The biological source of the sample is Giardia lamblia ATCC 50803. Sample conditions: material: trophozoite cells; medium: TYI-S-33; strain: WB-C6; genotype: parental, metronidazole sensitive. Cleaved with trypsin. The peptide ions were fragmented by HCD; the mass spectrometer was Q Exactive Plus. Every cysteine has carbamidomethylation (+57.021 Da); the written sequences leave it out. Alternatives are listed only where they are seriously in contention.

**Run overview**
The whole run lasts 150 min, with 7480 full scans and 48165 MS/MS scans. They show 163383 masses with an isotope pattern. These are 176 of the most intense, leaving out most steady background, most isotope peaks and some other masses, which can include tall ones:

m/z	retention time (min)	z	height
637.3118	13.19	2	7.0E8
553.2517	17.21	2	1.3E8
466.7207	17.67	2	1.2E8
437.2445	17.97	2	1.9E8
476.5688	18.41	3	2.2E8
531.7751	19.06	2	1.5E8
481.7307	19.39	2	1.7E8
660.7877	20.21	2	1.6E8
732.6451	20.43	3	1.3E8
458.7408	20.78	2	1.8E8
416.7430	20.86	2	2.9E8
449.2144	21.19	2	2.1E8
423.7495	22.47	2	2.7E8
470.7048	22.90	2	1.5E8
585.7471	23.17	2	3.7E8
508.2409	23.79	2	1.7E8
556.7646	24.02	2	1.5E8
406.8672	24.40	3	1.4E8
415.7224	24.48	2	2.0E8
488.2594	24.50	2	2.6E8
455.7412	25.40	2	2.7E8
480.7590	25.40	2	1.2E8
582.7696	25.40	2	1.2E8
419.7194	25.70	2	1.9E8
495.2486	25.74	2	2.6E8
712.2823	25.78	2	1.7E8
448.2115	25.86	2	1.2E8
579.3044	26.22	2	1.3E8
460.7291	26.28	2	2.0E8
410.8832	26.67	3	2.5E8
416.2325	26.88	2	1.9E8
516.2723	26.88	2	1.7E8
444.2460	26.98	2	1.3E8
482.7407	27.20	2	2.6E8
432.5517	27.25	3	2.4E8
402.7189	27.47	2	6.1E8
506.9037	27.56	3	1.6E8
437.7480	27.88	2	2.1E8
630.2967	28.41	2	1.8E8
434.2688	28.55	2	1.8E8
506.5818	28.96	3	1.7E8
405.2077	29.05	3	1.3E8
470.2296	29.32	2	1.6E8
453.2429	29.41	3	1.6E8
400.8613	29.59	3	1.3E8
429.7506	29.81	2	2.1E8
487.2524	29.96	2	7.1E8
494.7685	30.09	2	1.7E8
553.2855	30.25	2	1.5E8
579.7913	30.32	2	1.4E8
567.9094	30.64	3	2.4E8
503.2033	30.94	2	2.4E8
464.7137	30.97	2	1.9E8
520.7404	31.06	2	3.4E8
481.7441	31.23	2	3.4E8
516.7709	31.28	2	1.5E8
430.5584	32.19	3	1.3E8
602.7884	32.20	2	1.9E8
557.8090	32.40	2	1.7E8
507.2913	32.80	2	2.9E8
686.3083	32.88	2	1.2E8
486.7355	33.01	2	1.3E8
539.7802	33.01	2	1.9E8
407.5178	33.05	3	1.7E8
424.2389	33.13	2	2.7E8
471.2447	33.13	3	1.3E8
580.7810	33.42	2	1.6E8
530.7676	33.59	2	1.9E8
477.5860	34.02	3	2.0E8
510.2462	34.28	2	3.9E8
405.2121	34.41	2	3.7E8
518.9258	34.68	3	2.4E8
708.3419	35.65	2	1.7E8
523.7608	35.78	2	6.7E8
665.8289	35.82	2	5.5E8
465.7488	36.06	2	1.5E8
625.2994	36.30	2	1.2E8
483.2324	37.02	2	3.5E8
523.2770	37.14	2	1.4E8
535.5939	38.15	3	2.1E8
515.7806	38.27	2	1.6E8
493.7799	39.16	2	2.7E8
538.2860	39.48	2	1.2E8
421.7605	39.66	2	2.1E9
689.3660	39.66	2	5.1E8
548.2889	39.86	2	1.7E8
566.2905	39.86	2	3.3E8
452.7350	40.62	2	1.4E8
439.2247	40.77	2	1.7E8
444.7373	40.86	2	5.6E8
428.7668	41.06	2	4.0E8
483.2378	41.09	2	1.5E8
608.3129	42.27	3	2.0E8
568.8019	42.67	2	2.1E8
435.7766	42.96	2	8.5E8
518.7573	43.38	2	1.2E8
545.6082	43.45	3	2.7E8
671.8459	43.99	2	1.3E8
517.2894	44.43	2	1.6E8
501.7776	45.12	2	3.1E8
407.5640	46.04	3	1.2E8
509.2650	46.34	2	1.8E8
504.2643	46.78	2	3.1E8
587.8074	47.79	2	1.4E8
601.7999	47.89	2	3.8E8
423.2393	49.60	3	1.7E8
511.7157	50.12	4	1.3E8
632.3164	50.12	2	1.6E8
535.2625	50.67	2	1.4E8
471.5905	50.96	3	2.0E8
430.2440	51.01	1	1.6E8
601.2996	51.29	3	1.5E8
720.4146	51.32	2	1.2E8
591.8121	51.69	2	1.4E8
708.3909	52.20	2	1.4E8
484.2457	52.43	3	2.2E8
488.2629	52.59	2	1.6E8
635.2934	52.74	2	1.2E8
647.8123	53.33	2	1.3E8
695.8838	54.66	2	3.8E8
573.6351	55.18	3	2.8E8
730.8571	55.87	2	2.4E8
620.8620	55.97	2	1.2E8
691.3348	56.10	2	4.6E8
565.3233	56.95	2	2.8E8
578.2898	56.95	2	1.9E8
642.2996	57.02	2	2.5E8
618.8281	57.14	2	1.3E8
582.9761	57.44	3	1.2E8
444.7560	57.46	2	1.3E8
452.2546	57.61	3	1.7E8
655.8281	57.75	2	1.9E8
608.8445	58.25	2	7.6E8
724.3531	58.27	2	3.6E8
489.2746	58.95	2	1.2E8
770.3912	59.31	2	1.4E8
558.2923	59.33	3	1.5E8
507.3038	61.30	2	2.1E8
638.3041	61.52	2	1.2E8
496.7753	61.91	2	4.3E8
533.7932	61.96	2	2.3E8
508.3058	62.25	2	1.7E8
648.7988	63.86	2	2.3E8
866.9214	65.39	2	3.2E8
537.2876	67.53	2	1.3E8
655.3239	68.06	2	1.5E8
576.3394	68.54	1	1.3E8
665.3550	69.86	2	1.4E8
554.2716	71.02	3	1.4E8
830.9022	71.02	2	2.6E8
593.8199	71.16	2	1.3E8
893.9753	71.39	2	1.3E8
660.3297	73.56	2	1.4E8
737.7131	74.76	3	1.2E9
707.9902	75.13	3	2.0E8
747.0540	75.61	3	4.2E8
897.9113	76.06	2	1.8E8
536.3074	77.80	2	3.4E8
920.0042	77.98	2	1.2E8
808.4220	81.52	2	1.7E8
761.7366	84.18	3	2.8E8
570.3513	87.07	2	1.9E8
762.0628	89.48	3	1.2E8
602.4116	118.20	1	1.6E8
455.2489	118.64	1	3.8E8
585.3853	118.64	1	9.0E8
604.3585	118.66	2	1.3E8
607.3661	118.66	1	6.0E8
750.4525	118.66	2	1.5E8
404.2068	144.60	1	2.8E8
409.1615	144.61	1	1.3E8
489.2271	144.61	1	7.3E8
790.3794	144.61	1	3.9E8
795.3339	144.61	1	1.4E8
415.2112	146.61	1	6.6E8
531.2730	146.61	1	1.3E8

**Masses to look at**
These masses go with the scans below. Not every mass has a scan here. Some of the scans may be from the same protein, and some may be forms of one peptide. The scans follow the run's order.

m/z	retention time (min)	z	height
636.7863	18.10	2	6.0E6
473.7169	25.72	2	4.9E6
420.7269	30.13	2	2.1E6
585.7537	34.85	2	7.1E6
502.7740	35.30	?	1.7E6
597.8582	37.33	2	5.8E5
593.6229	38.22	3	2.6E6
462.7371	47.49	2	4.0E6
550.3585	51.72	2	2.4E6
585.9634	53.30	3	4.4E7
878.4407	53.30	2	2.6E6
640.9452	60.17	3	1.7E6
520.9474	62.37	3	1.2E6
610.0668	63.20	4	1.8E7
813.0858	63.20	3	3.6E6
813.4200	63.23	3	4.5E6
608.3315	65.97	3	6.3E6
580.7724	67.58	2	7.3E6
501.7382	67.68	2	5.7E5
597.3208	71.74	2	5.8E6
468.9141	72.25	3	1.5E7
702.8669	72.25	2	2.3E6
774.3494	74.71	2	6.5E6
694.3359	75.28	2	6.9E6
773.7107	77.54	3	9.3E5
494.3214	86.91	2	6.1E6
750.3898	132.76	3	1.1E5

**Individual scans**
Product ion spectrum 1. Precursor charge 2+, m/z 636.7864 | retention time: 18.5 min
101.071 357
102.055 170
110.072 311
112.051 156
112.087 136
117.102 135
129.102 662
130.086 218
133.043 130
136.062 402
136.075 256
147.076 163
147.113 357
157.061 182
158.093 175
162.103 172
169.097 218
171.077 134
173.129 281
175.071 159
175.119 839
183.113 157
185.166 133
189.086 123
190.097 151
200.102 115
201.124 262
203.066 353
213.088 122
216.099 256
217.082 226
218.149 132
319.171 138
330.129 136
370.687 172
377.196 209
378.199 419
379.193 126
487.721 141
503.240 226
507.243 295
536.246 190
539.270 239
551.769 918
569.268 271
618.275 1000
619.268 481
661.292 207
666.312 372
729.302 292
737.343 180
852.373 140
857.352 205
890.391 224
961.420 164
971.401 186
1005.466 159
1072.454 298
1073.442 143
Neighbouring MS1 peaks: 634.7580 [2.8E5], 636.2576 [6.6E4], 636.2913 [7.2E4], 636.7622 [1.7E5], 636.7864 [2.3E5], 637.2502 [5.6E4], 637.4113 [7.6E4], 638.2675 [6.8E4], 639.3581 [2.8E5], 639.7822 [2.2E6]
Ions assigned: 101.071 -> Imm-Q | 112.087 -> Imm-R-NH3 | 133.043 -> Imm-C(cam) | 136.075 -> Imm-Y | 158.093 -> y1-NH3 | 173.129 -> a2 | 175.119 -> y1 | 183.113 -> b2-H2O | 201.124 -> b2 | 319.171 -> y3 | 569.268 -> y5 | 729.302 -> y6 | 857.352 -> y7 | 971.401 -> y8 | 1072.454 -> y9
Possible sequences: {"VTTNQCSYSGR": "99%"}

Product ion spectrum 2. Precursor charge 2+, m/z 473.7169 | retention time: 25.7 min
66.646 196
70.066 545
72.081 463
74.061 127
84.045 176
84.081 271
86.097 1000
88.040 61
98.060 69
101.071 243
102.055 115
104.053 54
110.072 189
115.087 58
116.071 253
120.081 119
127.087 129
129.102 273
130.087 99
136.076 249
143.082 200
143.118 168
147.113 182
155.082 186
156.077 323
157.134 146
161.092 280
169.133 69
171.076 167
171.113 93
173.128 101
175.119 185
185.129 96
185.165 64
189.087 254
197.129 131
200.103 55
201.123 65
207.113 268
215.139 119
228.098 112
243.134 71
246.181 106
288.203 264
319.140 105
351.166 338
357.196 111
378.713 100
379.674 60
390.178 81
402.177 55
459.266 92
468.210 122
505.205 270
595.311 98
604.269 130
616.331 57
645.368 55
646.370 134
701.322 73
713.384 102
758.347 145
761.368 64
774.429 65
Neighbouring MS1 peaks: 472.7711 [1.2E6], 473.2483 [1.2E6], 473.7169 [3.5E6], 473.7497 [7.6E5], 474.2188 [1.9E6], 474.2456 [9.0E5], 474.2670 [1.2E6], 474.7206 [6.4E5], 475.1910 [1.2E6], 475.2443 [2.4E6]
Ions assigned: 70.066 -> Imm-P | 72.081 -> Imm-V | 74.061 -> Imm-T | 88.040 -> Imm-D | 110.072 -> Imm-H | 136.076 -> Imm-Y | 156.077 -> y1 | 161.092 -> a2 | 171.076 -> b2-H2O | 189.087 -> b2 | 228.098 -> b3-H2O | 319.140 -> y2 | 351.166 -> y6^2+ | 379.674 -> y7^2+ | 390.178 -> y3 | 505.205 -> y4 | 604.269 -> y5 | 701.322 -> y6 | 758.347 -> y7
Possible sequences: {"STGPVDAYH": "99%"}

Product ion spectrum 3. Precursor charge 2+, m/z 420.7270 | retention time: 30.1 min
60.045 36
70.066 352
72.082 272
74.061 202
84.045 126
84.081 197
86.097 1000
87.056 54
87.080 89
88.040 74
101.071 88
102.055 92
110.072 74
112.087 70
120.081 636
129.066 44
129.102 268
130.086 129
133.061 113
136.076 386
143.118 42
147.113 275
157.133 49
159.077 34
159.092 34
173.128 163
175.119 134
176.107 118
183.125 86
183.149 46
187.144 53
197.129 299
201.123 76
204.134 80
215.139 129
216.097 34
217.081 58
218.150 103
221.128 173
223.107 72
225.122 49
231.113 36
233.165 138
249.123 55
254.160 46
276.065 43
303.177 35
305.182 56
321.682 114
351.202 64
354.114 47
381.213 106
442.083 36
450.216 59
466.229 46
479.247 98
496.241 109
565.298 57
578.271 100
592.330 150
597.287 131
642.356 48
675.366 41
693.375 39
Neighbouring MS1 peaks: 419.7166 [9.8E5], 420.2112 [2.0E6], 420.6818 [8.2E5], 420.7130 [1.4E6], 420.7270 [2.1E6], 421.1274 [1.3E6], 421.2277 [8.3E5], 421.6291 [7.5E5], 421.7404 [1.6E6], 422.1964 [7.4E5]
Ions assigned: 60.045 -> Imm-S | 74.061 -> Imm-T | 84.081 -> Imm-K-NH3 | 86.097 -> Imm-L/I | 120.081 -> Imm-F | 129.102 -> y1-H2O | 130.086 -> y1-NH3 | 147.113 -> y1 | 204.134 -> y2 | 221.128 -> a2 | 231.113 -> b2-H2O | 249.123 -> b2 | 305.182 -> y3 | 479.247 -> y5 | 592.330 -> y6 | 675.366 -> y7-H2O | 693.375 -> y7
Possible sequences: {"FTISSTGK": "99%"}

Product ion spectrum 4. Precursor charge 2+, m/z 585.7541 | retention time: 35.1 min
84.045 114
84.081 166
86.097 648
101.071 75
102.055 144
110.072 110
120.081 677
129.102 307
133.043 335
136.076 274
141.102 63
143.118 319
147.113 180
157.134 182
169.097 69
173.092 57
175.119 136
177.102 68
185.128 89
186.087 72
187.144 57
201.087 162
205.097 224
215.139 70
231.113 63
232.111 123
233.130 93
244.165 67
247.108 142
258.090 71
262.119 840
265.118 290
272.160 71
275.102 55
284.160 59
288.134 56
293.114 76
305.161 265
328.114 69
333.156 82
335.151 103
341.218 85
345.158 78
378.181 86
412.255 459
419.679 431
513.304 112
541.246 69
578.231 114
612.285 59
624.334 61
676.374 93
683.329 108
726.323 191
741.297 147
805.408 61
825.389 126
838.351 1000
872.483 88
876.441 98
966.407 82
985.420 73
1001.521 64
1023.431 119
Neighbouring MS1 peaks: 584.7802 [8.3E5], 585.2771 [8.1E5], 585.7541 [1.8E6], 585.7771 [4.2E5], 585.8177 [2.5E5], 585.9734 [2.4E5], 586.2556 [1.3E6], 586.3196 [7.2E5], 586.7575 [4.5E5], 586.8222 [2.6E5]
Ions assigned: 84.045 -> Imm-E-H2O | 102.055 -> Imm-E | 120.081 -> Imm-F | 133.043 -> Imm-C(cam) | 136.076 -> Imm-Y | 175.119 -> y1 | 177.102 -> a2 | 186.087 -> internal GGA | 205.097 -> b2 | 262.119 -> b3 | 305.161 -> a4 | 333.156 -> b4 | 335.151 -> y2 | 419.679 -> y6^2+ | 578.231 -> y4 | 741.297 -> y5 | 838.351 -> y6 | 966.407 -> y8 | 1023.431 -> y9
Possible sequences: {"FGGAPYNECR": "99%"}

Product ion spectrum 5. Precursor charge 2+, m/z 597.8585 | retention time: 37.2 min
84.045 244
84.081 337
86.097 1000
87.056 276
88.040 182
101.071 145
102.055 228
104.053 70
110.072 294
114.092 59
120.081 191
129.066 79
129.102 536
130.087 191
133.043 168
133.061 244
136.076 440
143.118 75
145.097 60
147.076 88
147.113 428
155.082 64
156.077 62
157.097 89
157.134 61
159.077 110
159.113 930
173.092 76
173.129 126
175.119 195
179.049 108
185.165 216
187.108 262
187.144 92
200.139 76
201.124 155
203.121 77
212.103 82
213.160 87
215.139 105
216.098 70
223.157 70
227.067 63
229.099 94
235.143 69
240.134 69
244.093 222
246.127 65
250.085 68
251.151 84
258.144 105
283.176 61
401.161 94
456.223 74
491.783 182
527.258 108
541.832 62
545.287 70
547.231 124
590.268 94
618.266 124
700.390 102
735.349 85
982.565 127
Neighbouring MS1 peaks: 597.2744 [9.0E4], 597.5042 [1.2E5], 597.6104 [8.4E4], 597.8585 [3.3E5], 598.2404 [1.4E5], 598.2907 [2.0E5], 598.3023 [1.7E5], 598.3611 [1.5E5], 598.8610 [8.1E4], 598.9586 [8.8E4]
Ions assigned: 84.045 -> Imm-E-H2O | 84.081 -> Imm-K-NH3 | 86.097 -> Imm-L/I | 88.040 -> Imm-D | 102.055 -> Imm-E | 129.102 -> y1-H2O | 130.087 -> y1-NH3 | 147.113 -> y1 | 185.165 -> a2 | 213.160 -> b2 | 258.144 -> y2-H2O | 283.176 -> internal GPK | 491.783 -> y9^2+ | 700.390 -> y6 | 982.565 -> y9
Possible sequences: {"IVGPKPLDVEK": "45%"}

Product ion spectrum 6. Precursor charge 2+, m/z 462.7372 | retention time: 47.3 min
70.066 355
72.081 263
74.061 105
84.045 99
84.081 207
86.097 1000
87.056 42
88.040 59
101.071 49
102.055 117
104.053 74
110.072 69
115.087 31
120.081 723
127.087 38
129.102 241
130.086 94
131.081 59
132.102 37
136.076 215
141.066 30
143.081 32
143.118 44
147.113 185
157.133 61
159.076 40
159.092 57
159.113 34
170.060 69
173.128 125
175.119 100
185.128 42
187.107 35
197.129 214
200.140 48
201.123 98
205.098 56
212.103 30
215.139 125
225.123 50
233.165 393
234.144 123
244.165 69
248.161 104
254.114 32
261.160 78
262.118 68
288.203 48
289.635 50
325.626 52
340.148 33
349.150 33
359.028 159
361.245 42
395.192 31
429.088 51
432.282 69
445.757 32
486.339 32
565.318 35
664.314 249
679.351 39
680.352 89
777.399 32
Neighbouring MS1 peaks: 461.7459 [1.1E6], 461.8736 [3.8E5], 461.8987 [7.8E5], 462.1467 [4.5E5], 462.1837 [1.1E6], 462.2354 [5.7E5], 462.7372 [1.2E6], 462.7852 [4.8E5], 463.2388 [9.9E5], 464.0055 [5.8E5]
Ions assigned: 84.081 -> Imm-K-NH3 | 86.097 -> Imm-L/I | 88.040 -> Imm-D | 120.081 -> Imm-F | 129.102 -> y1-H2O | 130.086 -> y1-NH3 | 147.113 -> y1 | 233.165 -> a2 | 234.144 -> y2 | 261.160 -> b2 | 664.314 -> y6 | 777.399 -> y7
Possible sequences: {"FLSIDDSK": "35%"}

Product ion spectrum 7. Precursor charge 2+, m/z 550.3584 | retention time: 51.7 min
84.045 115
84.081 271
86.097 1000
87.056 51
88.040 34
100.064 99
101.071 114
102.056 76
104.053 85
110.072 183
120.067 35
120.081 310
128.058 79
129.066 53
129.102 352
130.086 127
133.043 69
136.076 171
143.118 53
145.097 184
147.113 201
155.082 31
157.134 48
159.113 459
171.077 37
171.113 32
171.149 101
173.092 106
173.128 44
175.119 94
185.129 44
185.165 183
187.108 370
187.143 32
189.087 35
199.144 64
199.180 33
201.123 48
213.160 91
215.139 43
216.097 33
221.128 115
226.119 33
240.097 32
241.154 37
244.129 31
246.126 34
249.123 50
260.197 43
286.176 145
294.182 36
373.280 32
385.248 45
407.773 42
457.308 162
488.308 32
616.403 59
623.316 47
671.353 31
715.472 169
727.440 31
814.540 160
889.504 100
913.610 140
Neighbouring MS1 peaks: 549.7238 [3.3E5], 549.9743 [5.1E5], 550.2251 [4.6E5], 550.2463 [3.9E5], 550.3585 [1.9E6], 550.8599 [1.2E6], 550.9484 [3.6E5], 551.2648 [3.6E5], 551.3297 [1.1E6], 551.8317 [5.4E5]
Ions assigned: 84.081 -> Imm-K-NH3 | 86.097 -> Imm-L/I | 88.040 -> Imm-D | 129.102 -> y1-H2O | 130.086 -> y1-NH3 | 147.113 -> y1 | 159.113 -> a2 | 171.149 -> internal VV-CO | 187.108 -> b2 | 199.144 -> internal VV | 244.129 -> internal KD | 260.197 -> y2 | 286.176 -> b3 | 373.280 -> y3 | 385.248 -> b4 | 407.773 -> y7^2+ | 457.308 -> y8^2+ | 488.308 -> y4 | 616.403 -> y5 | 715.472 -> y6 | 727.440 -> b7 | 814.540 -> y7 | 913.610 -> y8
Possible sequences: {"SVVVVKDILK": "99%"}

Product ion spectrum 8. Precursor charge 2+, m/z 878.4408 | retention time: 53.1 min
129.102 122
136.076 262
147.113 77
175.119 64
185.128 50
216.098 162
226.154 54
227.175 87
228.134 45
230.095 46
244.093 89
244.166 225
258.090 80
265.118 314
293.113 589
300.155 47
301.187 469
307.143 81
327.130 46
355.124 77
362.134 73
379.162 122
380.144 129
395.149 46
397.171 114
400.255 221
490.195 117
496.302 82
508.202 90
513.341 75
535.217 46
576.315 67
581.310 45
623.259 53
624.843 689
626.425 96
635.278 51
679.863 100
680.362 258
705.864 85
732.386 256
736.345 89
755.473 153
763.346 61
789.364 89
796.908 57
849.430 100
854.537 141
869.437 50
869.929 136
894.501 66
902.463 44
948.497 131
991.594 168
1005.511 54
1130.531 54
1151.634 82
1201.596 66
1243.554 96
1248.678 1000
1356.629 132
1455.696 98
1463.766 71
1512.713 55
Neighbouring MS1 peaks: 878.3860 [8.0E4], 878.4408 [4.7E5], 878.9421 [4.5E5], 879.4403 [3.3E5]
Ions assigned: 129.102 -> y1-H2O | 136.076 -> Imm-Y | 147.113 -> y1 | 216.098 -> internal SQ | 226.154 -> y2-H2O | 227.175 -> internal LI | 230.095 -> internal PC-CO | 244.166 -> y2 | 258.090 -> internal PC | 265.118 -> a2 | 293.113 -> b2 | 301.187 -> y3 | 362.134 -> b3-H2O | 380.144 -> b3 | 395.149 -> internal PCH | 400.255 -> y4 | 490.195 -> b4-H2O | 496.302 -> y9^2+ | 508.202 -> b4 | 513.341 -> y5 | 576.315 -> y10^2+ | 623.259 -> internal PCHVE | 624.843 -> y11^2+ | 626.425 -> y6 | 679.863 -> y12-H2O^2+ | 680.362 -> y12-NH3^2+ | 732.386 -> y13^2+ | 736.345 -> internal PCHVEL | 755.473 -> y7 | 796.908 -> y14^2+ | 854.537 -> y8 | 869.437 -> prec-H2O^2+ | 869.929 -> prec-NH3^2+ | 991.594 -> y9 | 1151.634 -> y10 | 1243.554 -> b10 | 1248.678 -> y11 | 1356.629 -> b11 | 1455.696 -> b12 | 1463.766 -> y13 | 1512.713 -> b13
Possible sequences: {"YESQPCHVELIVGPK": "98%"}

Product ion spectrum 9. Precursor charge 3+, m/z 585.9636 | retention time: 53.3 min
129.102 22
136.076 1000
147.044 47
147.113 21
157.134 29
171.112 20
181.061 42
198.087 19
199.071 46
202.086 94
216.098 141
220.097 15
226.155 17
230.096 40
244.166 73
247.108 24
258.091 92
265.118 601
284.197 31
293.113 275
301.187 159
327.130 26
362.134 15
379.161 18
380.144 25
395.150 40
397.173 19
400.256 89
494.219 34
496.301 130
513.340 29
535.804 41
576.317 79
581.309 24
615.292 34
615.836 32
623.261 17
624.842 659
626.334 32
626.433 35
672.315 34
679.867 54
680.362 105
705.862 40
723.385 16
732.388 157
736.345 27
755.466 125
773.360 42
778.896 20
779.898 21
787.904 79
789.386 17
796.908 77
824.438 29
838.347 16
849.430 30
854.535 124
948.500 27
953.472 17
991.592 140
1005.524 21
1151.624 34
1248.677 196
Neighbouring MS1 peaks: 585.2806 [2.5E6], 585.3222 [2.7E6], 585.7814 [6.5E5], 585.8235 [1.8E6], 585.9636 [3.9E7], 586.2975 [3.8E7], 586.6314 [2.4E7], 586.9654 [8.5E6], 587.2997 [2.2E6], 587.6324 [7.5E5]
Same neutral mass as scan 8, at another charge and at about the same time. The peaks in common include scan 8's y9, y9^2+, y10, y10^2+, y11, y11^2+, y13^2+ and y14^2+.
Ions assigned: 129.102 -> y1-H2O | 136.076 -> Imm-Y | 147.113 -> y1 | 198.087 -> internal SQ-H2O | 216.098 -> internal SQ | 226.155 -> y2-H2O | 230.096 -> internal PC-CO | 244.166 -> y2 | 258.091 -> internal PC | 265.118 -> a2 | 293.113 -> b2 | 301.187 -> y3 | 362.134 -> b3-H2O | 380.144 -> b3 | 395.150 -> internal PCH | 400.256 -> y4 | 494.219 -> internal PCHV | 496.301 -> y9^2+ | 513.340 -> y5 | 576.317 -> y10^2+ | 615.836 -> y11-H2O^2+ | 623.261 -> internal PCHVE | 624.842 -> y11^2+ | 679.867 -> y12-H2O^2+ | 680.362 -> y12-NH3^2+ | 723.385 -> y13-H2O^2+ | 732.388 -> y13^2+ | 736.345 -> internal PCHVEL | 755.466 -> y7 | 787.904 -> y14-H2O^2+ | 796.908 -> y14^2+ | 854.535 -> y8 | 991.592 -> y9 | 1151.624 -> y10 | 1248.677 -> y11
Possible sequences: {"YESQPCHVELIVGPK": "98%"}

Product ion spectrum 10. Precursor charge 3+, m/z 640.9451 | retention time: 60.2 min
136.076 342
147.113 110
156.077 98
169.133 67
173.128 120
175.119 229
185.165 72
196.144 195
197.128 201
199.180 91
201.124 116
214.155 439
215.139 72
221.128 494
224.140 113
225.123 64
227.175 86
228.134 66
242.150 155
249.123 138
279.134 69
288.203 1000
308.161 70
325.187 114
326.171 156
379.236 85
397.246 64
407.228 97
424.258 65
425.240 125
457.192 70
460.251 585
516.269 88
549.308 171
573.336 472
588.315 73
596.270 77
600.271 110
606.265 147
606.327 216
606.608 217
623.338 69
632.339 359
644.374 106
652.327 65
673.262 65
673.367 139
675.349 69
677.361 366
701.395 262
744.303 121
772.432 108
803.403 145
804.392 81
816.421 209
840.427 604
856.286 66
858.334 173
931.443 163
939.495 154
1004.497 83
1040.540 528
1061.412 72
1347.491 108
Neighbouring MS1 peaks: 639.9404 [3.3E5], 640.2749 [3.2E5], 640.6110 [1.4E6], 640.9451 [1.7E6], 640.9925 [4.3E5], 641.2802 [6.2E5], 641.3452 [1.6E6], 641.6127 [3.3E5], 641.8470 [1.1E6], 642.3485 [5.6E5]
Ions assigned: 175.119 -> y1 | 221.128 -> a2 | 242.150 -> internal GAI | 249.123 -> b2 | 288.203 -> y2 | 460.251 -> y4 | 573.336 -> y5 | 644.374 -> y6 | 701.395 -> y7 | 816.421 -> y8 | 858.334 -> b8 | 931.443 -> y9 | 1347.491 -> b13
Possible sequences: {"TFADHGDNMDDGAIGDLR as its M+1 isotope": "99%"}

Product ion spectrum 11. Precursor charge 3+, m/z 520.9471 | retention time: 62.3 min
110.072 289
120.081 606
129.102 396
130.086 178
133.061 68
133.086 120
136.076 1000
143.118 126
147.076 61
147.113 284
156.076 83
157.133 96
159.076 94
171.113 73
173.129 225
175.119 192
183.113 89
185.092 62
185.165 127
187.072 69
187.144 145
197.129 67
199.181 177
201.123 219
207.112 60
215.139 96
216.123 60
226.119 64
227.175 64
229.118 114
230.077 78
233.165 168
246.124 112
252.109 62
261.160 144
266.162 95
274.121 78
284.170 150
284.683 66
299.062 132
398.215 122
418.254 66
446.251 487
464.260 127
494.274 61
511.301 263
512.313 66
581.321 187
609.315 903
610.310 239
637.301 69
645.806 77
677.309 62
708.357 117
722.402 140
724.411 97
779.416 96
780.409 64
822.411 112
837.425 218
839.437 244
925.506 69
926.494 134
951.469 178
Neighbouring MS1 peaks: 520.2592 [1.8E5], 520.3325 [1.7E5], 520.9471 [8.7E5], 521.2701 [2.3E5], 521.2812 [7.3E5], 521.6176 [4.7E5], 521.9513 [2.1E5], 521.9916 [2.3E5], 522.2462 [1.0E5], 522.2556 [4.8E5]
Ions assigned: 110.072 -> Imm-H | 120.081 -> Imm-F | 129.102 -> y1-H2O | 130.086 -> y1-NH3 | 136.076 -> Imm-Y | 147.113 -> y1 | 201.123 -> internal LD-CO | 229.118 -> internal LD | 230.077 -> internal DN | 252.109 -> internal NH | 266.162 -> y2-H2O | 284.170 -> y2 | 398.215 -> y3 | 418.254 -> a4 | 446.251 -> b4 | 464.260 -> internal VLNH | 494.274 -> y4-NH3 | 511.301 -> y4 | 581.321 -> a5 | 609.315 -> b5 | 722.402 -> b6 | 724.411 -> y6 | 822.411 -> y7-NH3 | 837.425 -> b7 | 839.437 -> y7 | 951.469 -> b8
Possible sequences: {"RAFAYLDNVLNHK": "99%"}

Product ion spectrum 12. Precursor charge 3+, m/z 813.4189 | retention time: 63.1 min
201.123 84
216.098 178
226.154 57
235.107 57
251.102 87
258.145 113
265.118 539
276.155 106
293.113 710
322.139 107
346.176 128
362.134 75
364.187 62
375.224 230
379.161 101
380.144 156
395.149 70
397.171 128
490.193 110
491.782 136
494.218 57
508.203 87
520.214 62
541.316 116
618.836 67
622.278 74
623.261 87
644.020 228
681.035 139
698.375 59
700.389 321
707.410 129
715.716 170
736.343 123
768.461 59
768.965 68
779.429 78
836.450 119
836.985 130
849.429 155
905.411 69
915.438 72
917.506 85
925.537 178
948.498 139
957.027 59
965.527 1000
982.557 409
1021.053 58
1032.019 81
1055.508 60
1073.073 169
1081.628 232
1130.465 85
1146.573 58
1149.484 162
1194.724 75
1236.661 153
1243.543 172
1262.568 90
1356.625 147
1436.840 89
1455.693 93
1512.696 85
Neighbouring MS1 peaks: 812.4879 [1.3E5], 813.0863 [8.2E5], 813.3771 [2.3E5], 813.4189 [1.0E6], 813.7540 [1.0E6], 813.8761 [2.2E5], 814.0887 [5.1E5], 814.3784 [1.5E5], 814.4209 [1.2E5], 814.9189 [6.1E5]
Ions assigned: 216.098 -> internal SQ | 226.154 -> internal PK | 258.145 -> y2-H2O | 265.118 -> a2 | 276.155 -> y2 | 293.113 -> b2 | 362.134 -> b3-H2O | 375.224 -> y3 | 380.144 -> b3 | 395.149 -> internal PCH | 490.193 -> b4-H2O | 491.782 -> y9^2+ | 494.218 -> internal PCHV | 508.203 -> b4 | 541.316 -> y10^2+ | 622.278 -> b10^2+ | 623.261 -> internal PCHVE | 700.389 -> y6 | 715.716 -> y19^3+ | 736.343 -> internal PCHVEL | 768.461 -> y14^2+ | 768.965 -> y14^2+ M+1 | 836.985 -> y15^2+ | 925.537 -> y8 | 965.527 -> y17^2+ | 982.557 -> y9 | 1021.053 -> y18-NH3^2+ | 1032.019 -> b18^2+ | 1073.073 -> y19^2+ | 1081.628 -> y10 | 1130.465 -> b9 | 1243.543 -> b10 | 1356.625 -> b11 | 1436.840 -> y13 | 1455.693 -> b12
Possible sequences: {"YESQPCHVELIVGPKPLDVEK as its M+1 isotope": "99%"}

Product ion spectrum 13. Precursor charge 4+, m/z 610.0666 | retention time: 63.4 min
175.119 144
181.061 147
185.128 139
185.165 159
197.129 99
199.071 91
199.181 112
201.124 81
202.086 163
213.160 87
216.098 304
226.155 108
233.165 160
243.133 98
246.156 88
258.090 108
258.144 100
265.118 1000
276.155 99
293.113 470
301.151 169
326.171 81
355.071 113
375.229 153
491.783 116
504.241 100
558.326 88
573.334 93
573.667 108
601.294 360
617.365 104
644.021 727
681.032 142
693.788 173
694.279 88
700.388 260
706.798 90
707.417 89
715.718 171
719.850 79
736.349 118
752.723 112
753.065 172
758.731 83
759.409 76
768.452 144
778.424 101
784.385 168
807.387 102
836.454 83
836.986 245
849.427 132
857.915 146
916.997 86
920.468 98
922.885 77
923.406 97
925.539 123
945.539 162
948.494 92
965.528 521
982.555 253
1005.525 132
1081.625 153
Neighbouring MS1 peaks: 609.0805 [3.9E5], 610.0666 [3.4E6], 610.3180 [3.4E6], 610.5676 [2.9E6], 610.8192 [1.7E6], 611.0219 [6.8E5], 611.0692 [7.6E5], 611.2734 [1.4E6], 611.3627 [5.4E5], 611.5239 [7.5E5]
Against scan 9, this peptide measures about 681.37 Da heavier. Recurring here: that scan's b2. Shifted by that mass, divided by the ion's charge: scan 9's y2 to 925.539 (y8 here), y3 to 982.555 (y9 here), y4 to 1081.625 (y10 here), y9^2+ to 836.986 (y15^2+ here), y10^2+ to 916.997 (y16^2+ here).
Ions assigned: 185.165 -> internal IV-CO | 213.160 -> internal IV | 216.098 -> internal SQ | 226.155 -> internal PK | 243.133 -> internal EL | 258.090 -> internal PC | 258.144 -> y2-H2O | 265.118 -> a2 | 276.155 -> y2 | 293.113 -> b2 | 326.171 -> internal PLD | 491.783 -> y9^2+ | 558.326 -> y15^3+ | 644.021 -> y17^3+ | 700.388 -> y6 | 715.718 -> y19^3+ | 736.349 -> internal PCHVEL | 758.731 -> y20^3+ | 768.452 -> y14^2+ | 836.986 -> y15^2+ | 916.997 -> y16^2+ | 925.539 -> y8 | 965.528 -> y17^2+ | 982.555 -> y9 | 1081.625 -> y10
Possible sequences: {"YESQPCHVELIVGPKPLDVEK": "99%"}

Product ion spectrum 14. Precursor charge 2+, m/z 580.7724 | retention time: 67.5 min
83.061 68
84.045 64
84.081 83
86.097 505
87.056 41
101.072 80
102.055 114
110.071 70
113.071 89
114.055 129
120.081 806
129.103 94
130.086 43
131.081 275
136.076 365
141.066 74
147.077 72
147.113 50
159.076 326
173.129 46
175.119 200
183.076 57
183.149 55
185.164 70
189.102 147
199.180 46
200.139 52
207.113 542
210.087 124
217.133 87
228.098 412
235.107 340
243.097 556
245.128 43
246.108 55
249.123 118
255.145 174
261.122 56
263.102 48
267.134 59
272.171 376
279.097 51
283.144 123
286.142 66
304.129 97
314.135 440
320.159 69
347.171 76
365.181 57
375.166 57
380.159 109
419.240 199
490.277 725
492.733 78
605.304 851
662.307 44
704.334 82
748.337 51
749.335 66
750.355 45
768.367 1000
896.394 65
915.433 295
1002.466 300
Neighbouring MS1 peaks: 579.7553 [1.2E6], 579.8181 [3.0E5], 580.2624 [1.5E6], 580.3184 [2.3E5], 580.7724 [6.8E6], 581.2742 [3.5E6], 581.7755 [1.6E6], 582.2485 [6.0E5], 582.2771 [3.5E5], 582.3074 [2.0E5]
Ions assigned: 120.081 -> Imm-F | 131.081 -> a2 | 136.076 -> Imm-Y | 141.066 -> b2-H2O | 159.076 -> b2 | 175.119 -> y1 | 207.113 -> internal SF-CO | 217.133 -> internal FP-CO | 228.098 -> b3-H2O | 235.107 -> internal SF | 245.128 -> internal FP | 246.108 -> b3 | 255.145 -> y2-NH3 | 272.171 -> y2 | 279.097 -> internal YD | 375.166 -> b4-H2O | 419.240 -> y3 | 490.277 -> y4 | 492.733 -> y8-H2O^2+ | 605.304 -> y5 | 750.355 -> y6-H2O | 768.367 -> y6 | 915.433 -> y7 | 1002.466 -> y8
Possible sequences: {"ASSFYDAFPR": "99%"}

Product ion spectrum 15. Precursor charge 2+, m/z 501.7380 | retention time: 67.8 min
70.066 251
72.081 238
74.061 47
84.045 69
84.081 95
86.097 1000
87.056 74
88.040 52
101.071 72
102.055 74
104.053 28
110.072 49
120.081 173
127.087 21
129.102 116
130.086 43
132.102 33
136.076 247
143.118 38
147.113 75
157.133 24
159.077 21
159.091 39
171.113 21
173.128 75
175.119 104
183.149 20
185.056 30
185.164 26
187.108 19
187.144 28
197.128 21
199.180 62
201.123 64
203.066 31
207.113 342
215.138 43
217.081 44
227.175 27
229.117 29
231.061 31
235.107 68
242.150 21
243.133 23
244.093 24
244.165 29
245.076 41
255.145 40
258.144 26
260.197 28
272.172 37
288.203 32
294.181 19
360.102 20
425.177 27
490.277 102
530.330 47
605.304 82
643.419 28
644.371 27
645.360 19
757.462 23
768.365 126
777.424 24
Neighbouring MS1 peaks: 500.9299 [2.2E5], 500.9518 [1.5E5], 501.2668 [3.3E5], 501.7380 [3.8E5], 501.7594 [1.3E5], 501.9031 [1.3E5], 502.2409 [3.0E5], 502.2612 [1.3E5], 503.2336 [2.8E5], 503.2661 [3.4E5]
Compared with scan 14, the neutral mass is about 158.07 Da lighter. Shared peaks include scan 14's y1, y2, y4, y5 and y6.
Ions assigned: 70.066 -> Imm-P | 88.040 -> Imm-D | 120.081 -> Imm-F | 136.076 -> Imm-Y | 175.119 -> y1 | 207.113 -> a2 | 235.107 -> b2 | 255.145 -> y2-NH3 | 272.172 -> y2 | 490.277 -> y4 | 605.304 -> y5 | 768.365 -> y6
Possible sequences: {"SFYDAFPR": "80%"}

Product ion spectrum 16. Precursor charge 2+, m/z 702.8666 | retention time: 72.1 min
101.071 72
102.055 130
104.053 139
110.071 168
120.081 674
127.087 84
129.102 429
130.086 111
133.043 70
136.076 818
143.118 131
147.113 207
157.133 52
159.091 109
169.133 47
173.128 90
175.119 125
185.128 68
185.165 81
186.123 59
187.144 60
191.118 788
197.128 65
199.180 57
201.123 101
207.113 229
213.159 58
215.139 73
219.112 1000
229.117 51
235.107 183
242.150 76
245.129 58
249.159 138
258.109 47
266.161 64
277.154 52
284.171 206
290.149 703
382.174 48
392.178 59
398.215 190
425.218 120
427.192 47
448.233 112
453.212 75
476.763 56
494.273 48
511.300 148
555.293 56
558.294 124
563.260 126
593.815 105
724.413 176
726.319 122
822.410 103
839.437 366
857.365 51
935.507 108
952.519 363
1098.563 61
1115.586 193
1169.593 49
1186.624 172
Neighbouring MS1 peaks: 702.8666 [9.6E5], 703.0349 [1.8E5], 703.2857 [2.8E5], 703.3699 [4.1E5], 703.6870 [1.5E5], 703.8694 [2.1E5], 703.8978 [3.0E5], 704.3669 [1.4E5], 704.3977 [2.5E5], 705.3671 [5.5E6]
Against scan 11, the neutral mass is about 156.10 Da lighter. The peaks in common include scan 11's y1, y2, y3, y4, y6 and y7. Shifted by that mass: scan 11's b4 to 290.149 (b3 here), b5 to 453.212 (b4 here).
Ions assigned: 110.071 -> Imm-H | 120.081 -> Imm-F | 129.102 -> y1-H2O | 130.086 -> y1-NH3 | 136.076 -> Imm-Y | 147.113 -> y1 | 185.165 -> internal VL-CO | 191.118 -> a2 | 201.123 -> internal LD-CO | 207.113 -> internal AY-CO | 213.159 -> internal VL | 219.112 -> b2 | 229.117 -> internal LD | 235.107 -> internal AY | 249.159 -> internal YL-CO | 266.161 -> y2-H2O | 277.154 -> internal YL | 284.171 -> y2 | 290.149 -> b3 | 382.174 -> internal FAY | 392.178 -> internal YLD | 398.215 -> y3 | 425.218 -> a4 | 453.212 -> b4 | 476.763 -> y8^2+ | 494.273 -> y4-NH3 | 511.300 -> y4 | 558.294 -> y9^2+ | 593.815 -> y10^2+ | 724.413 -> y6 | 822.410 -> y7-NH3 | 839.437 -> y7 | 952.519 -> y8 | 1098.563 -> y9-NH3 | 1115.586 -> y9 | 1169.593 -> y10-NH3 | 1186.624 -> y10
Possible sequences: {"AFAYLDNVLNHK": "99%"}

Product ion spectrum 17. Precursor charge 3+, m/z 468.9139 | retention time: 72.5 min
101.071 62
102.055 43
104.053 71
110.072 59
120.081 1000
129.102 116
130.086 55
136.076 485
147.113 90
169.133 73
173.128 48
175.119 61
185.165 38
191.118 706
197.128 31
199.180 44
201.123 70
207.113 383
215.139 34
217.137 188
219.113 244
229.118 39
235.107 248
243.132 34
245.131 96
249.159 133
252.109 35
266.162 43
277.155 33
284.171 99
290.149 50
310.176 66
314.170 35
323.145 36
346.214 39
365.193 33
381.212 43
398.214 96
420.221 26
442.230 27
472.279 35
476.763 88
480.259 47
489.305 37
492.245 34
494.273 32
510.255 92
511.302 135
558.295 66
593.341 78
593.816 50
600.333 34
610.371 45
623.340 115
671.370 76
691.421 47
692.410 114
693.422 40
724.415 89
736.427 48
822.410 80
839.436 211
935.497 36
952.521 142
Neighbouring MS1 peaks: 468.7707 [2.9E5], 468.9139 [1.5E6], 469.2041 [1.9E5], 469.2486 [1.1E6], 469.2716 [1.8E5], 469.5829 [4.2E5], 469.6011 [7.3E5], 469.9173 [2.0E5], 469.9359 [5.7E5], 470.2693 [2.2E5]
Same neutral mass as scan 16, in a different charge state and at about the same time. The peaks in common include that scan's y3, y4, y6, y7, y8, y8^2+, y9^2+ and y10^2+.
Ions assigned: 110.072 -> Imm-H | 120.081 -> Imm-F | 129.102 -> y1-H2O | 130.086 -> y1-NH3 | 136.076 -> Imm-Y | 147.113 -> y1 | 191.118 -> a2 | 201.123 -> internal LD-CO | 207.113 -> internal AY-CO | 219.113 -> b2 | 229.118 -> internal LD | 235.107 -> internal AY | 249.159 -> internal YL-CO | 252.109 -> internal NH | 266.162 -> y2-H2O | 277.155 -> internal YL | 284.171 -> y2 | 290.149 -> b3 | 365.193 -> internal LNH | 398.214 -> y3 | 420.221 -> y7^2+ | 442.230 -> internal LDNV | 476.763 -> y8^2+ | 494.273 -> y4-NH3 | 511.302 -> y4 | 558.295 -> y9^2+ | 593.341 -> y5-NH3 | 593.816 -> y10^2+ | 610.371 -> y5 | 724.415 -> y6 | 822.410 -> y7-NH3 | 839.436 -> y7 | 935.497 -> y8-NH3 | 952.521 -> y8
Possible sequences: {"AFAYLDNVLNHK": "99%"}

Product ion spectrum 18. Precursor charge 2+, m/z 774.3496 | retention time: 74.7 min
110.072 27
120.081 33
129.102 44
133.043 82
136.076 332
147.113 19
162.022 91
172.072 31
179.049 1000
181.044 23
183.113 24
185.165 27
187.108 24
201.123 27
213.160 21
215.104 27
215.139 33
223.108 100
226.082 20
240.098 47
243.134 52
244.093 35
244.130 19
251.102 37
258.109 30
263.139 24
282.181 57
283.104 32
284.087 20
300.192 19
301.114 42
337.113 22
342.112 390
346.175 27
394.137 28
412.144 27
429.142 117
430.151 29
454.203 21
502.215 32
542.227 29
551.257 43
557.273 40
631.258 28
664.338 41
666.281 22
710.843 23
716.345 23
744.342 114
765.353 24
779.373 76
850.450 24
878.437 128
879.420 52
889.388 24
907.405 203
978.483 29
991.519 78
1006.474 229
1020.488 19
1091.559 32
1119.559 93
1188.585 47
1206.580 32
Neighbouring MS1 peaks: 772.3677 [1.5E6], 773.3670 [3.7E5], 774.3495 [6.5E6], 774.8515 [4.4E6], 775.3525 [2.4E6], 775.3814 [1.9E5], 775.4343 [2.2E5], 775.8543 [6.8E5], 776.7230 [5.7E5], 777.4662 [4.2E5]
Ions assigned: 133.043 -> Imm-C(cam) | 136.076 -> Imm-Y | 179.049 -> y1 | 183.113 -> internal IS-H2O | 185.165 -> internal VI-CO | 201.123 -> internal IS | 213.160 -> internal VI | 215.139 -> internal EL-CO | 223.108 -> internal SY-CO | 243.134 -> internal EL | 251.102 -> internal SY | 263.139 -> internal YV | 282.181 -> internal VIS-H2O | 300.192 -> internal VIS | 342.112 -> y2 | 429.142 -> y3 | 454.203 -> b7^2+ | 502.215 -> b4 | 542.227 -> y4 | 631.258 -> b5 | 716.345 -> a6 | 744.342 -> b6 | 765.353 -> prec-H2O^2+ | 889.388 -> b7-H2O | 907.405 -> b7 | 978.483 -> a8 | 1006.474 -> b8 | 1091.559 -> a9 | 1119.559 -> b9 | 1188.585 -> b10-H2O | 1206.580 -> b10
Possible sequences: {"KEEDELYVISYC": "99%"}

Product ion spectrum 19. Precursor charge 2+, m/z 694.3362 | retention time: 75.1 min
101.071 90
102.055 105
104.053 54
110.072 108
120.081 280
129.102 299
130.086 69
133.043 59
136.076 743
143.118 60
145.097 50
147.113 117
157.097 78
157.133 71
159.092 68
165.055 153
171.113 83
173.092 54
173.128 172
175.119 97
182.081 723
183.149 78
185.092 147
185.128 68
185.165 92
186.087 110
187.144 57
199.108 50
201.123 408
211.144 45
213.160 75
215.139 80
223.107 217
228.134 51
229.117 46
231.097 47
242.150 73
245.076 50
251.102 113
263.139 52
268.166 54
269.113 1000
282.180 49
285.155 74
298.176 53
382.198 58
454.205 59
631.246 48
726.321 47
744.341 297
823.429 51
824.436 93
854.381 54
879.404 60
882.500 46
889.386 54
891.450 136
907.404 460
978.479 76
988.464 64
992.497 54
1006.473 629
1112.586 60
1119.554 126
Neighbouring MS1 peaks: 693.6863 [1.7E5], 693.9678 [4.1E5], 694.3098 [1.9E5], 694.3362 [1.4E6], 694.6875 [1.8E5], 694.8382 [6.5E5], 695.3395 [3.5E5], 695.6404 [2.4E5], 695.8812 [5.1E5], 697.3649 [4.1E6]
Against scan 18, the neutral mass is about 160.03 Da lighter. Shared peaks include scan 18's b6, b7, b7^2+, b8 and b9. Shifted by that mass: that scan's y2 to 182.081 (y1 here), y3 to 269.113 (y2 here), y4 to 382.198 (y3 here).
Ions assigned: 102.055 -> Imm-E | 136.076 -> Imm-Y | 173.128 -> internal IS-CO | 182.081 -> y1 | 185.165 -> internal VI-CO | 201.123 -> internal IS | 213.160 -> internal VI | 245.076 -> internal ED | 251.102 -> y2-H2O | 263.139 -> internal YV | 269.113 -> y2 | 382.198 -> y3 | 454.205 -> b7^2+ | 744.341 -> b6 | 879.404 -> a7 | 889.386 -> b7-H2O | 907.404 -> b7 | 978.479 -> a8 | 988.464 -> b8-H2O | 1006.473 -> b8 | 1119.554 -> b9
Possible sequences: {"KEEDELYVISY": "99%"}

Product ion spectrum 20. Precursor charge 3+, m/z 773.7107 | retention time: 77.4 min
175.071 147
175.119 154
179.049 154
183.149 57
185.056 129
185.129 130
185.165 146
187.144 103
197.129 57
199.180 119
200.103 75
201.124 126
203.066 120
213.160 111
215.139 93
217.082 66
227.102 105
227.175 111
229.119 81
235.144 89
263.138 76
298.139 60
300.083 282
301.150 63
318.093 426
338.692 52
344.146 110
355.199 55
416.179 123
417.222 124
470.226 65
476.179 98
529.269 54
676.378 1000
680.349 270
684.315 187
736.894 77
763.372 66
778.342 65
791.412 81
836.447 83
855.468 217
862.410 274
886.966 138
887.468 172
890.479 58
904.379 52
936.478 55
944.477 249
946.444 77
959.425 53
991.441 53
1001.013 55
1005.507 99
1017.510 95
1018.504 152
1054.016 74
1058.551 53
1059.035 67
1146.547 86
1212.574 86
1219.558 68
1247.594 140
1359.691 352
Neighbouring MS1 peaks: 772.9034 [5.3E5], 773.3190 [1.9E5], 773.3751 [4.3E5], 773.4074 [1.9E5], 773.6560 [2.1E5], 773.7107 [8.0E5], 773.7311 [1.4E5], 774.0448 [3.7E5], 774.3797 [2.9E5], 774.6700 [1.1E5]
Ions assigned: 175.071 -> a2 | 175.119 -> y1 | 185.056 -> b2-H2O | 200.103 -> internal AQ | 201.124 -> internal LS | 203.066 -> b2 | 217.082 -> internal DT | 227.102 -> internal PE | 229.119 -> internal DL | 300.083 -> b3-H2O | 301.150 -> internal TAQ | 318.093 -> b3 | 338.692 -> y6^2+ | 344.146 -> internal DLD | 355.199 -> internal PEK | 416.179 -> internal DTAQ | 470.226 -> internal PEKD | 676.378 -> y6 | 680.349 -> y12^2+ | 736.894 -> y13^2+ | 791.412 -> y7 | 836.447 -> y15^2+ | 886.966 -> y16^2+ | 887.468 -> y16^2+ M+1 | 890.479 -> y8 | 944.477 -> y17^2+ | 959.425 -> b9 | 1001.013 -> y18^2+ | 1005.507 -> y9 | 1058.551 -> y19^2+ | 1359.691 -> y12
Possible sequences: {"DSDLDTAQIPEKDVDPGFLSR as its M+1 isotope": "99%"}

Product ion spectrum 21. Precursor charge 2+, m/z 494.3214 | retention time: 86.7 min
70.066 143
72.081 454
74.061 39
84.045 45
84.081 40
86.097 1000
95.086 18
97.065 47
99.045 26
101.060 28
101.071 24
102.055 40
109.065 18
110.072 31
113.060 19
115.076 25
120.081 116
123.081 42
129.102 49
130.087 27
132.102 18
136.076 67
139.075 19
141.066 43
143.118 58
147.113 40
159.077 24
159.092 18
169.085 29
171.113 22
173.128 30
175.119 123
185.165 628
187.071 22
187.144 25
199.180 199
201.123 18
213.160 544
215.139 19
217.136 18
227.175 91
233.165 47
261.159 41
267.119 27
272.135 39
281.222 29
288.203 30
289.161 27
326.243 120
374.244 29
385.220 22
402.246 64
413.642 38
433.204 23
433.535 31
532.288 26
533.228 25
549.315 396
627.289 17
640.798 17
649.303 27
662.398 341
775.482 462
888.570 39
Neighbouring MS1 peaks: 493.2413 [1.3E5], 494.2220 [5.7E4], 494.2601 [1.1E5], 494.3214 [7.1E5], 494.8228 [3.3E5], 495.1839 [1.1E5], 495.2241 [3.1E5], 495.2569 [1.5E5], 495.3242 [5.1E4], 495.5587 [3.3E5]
Ions assigned: 72.081 -> Imm-V | 86.097 -> Imm-L/I | 120.081 -> Imm-F | 175.119 -> y1 | 185.165 -> a2 | 199.180 -> internal LL-CO | 213.160 -> b2 | 227.175 -> internal LL | 233.165 -> internal IF-CO | 261.159 -> internal IF | 272.135 -> y2-NH3 | 289.161 -> y2 | 326.243 -> b3 | 374.244 -> internal LIF | 385.220 -> y3-NH3 | 402.246 -> y3 | 532.288 -> y4-NH3 | 549.315 -> y4 | 662.398 -> y5 | 775.482 -> y6 | 888.570 -> y7
Possible sequences: {"VLLIFLNR": "85%", "VLIIFLNR": "15%"}
Mass alone cannot separate the I and L versions.

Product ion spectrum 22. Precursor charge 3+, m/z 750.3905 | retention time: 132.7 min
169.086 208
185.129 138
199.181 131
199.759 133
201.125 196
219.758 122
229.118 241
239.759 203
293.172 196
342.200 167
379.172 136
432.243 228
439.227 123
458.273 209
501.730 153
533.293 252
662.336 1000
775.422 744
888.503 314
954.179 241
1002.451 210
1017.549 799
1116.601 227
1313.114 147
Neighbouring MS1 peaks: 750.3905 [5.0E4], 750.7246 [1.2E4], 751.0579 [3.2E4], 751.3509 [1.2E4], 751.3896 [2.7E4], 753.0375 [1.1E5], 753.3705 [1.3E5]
Ions assigned: 185.129 -> b2 | 201.125 -> internal SL | 229.118 -> internal VE | 342.200 -> internal LVE | 432.243 -> y4 | 533.293 -> y5 | 662.336 -> y6 | 775.422 -> y7 | 888.503 -> y8 | 1002.451 -> b10-H2O | 1017.549 -> y9 | 1116.601 -> y10
Possible sequences: {"LASDDANVFSLVELLETDAVK": "90%"}

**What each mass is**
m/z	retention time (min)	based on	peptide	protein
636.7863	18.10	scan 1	VTTNQCSYSGR	Ribosomal protein L24A (A8BRH7)
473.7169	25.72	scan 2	STGPVDAYH	Uncharacterized protein (A8B9N7)
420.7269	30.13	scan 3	FTISSTGK	Uncharacterized protein (A8BFI3)
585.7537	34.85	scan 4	FGGAPYNECR	Uncharacterized protein (A8B9N7)
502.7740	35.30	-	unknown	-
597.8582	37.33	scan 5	IVGPKPLDVEK (only a guess)	Ribosomal protein L17 (A8BE76), if the peptide is right
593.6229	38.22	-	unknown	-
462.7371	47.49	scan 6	FLSIDDSK (only a guess)	Ribosomal protein L24A (A8BRH7), if the peptide is right
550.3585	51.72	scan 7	SVVVVKDILK	Ribosomal protein L17 (A8BE76)
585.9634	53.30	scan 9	YESQPCHVELIVGPK	Ribosomal protein L17 (A8BE76)
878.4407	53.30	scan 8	YESQPCHVELIVGPK	Ribosomal protein L17 (A8BE76)
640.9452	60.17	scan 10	TFADHGDNMDDGAIGDLR as its M+1 isotope	Uncharacterized protein (A8BFI3)
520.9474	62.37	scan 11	RAFAYLDNVLNHK	Ribosomal protein L17 (A8BE76)
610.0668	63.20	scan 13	YESQPCHVELIVGPKPLDVEK	Ribosomal protein L17 (A8BE76)
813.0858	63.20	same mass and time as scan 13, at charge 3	YESQPCHVELIVGPKPLDVEK	Ribosomal protein L17 (A8BE76)
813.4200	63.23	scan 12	YESQPCHVELIVGPKPLDVEK as its M+1 isotope	Ribosomal protein L17 (A8BE76)
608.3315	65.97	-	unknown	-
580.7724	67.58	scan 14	ASSFYDAFPR	Uncharacterized protein (A8B9N7)
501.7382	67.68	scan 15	SFYDAFPR (uncertain)	Uncharacterized protein (A8B9N7), if the peptide is right
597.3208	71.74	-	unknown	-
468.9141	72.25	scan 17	AFAYLDNVLNHK	Ribosomal protein L17 (A8BE76)
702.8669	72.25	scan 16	AFAYLDNVLNHK	Ribosomal protein L17 (A8BE76)
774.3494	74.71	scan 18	KEEDELYVISYC	Ribosomal protein L17 (A8BE76)
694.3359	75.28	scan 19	KEEDELYVISY	Ribosomal protein L17 (A8BE76)
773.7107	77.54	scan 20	DSDLDTAQIPEKDVDPGFLSR as its M+1 isotope	Uncharacterized protein (A8BFI3)
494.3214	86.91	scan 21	VLLIFLNR	Ribosomal protein L24A (A8BRH7)
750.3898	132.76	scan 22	LASDDANVFSLVELLETDAVK	Uncharacterized protein (A8BFI3)

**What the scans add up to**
- Scans 1 and 21: 2 peptides of Ribosomal protein L24A (GL50803_0019003, A8BRH7). These scans cover residues 2-12 and 28-35 of its 102 residues. Scan 6 may belong here too.
- Scans 2, 4 and 14: 3 peptides of Uncharacterized protein (GL50803_0010524, A8B9N7). These scans cover residues 35-43, 107-116 and 133-142 of its 250 residues. Scan 15 may belong here too.
- Scans 3, 10, 20 and 22: 4 peptides of Uncharacterized protein (GL50803_003007, A8BFI3). These scans cover residues 10-30, 185-223 and 448-455 of its 553 residues.
- Scans 7, 8, 9, 11, 12, 13, 16, 17, 18 and 19: 7 peptides of Ribosomal protein L17 (GL50803_0098056, A8BE76). These scans cover residues 42-54, 86-95, 107-118 and 139-159 of its 164 residues. Scan 5 may belong here too.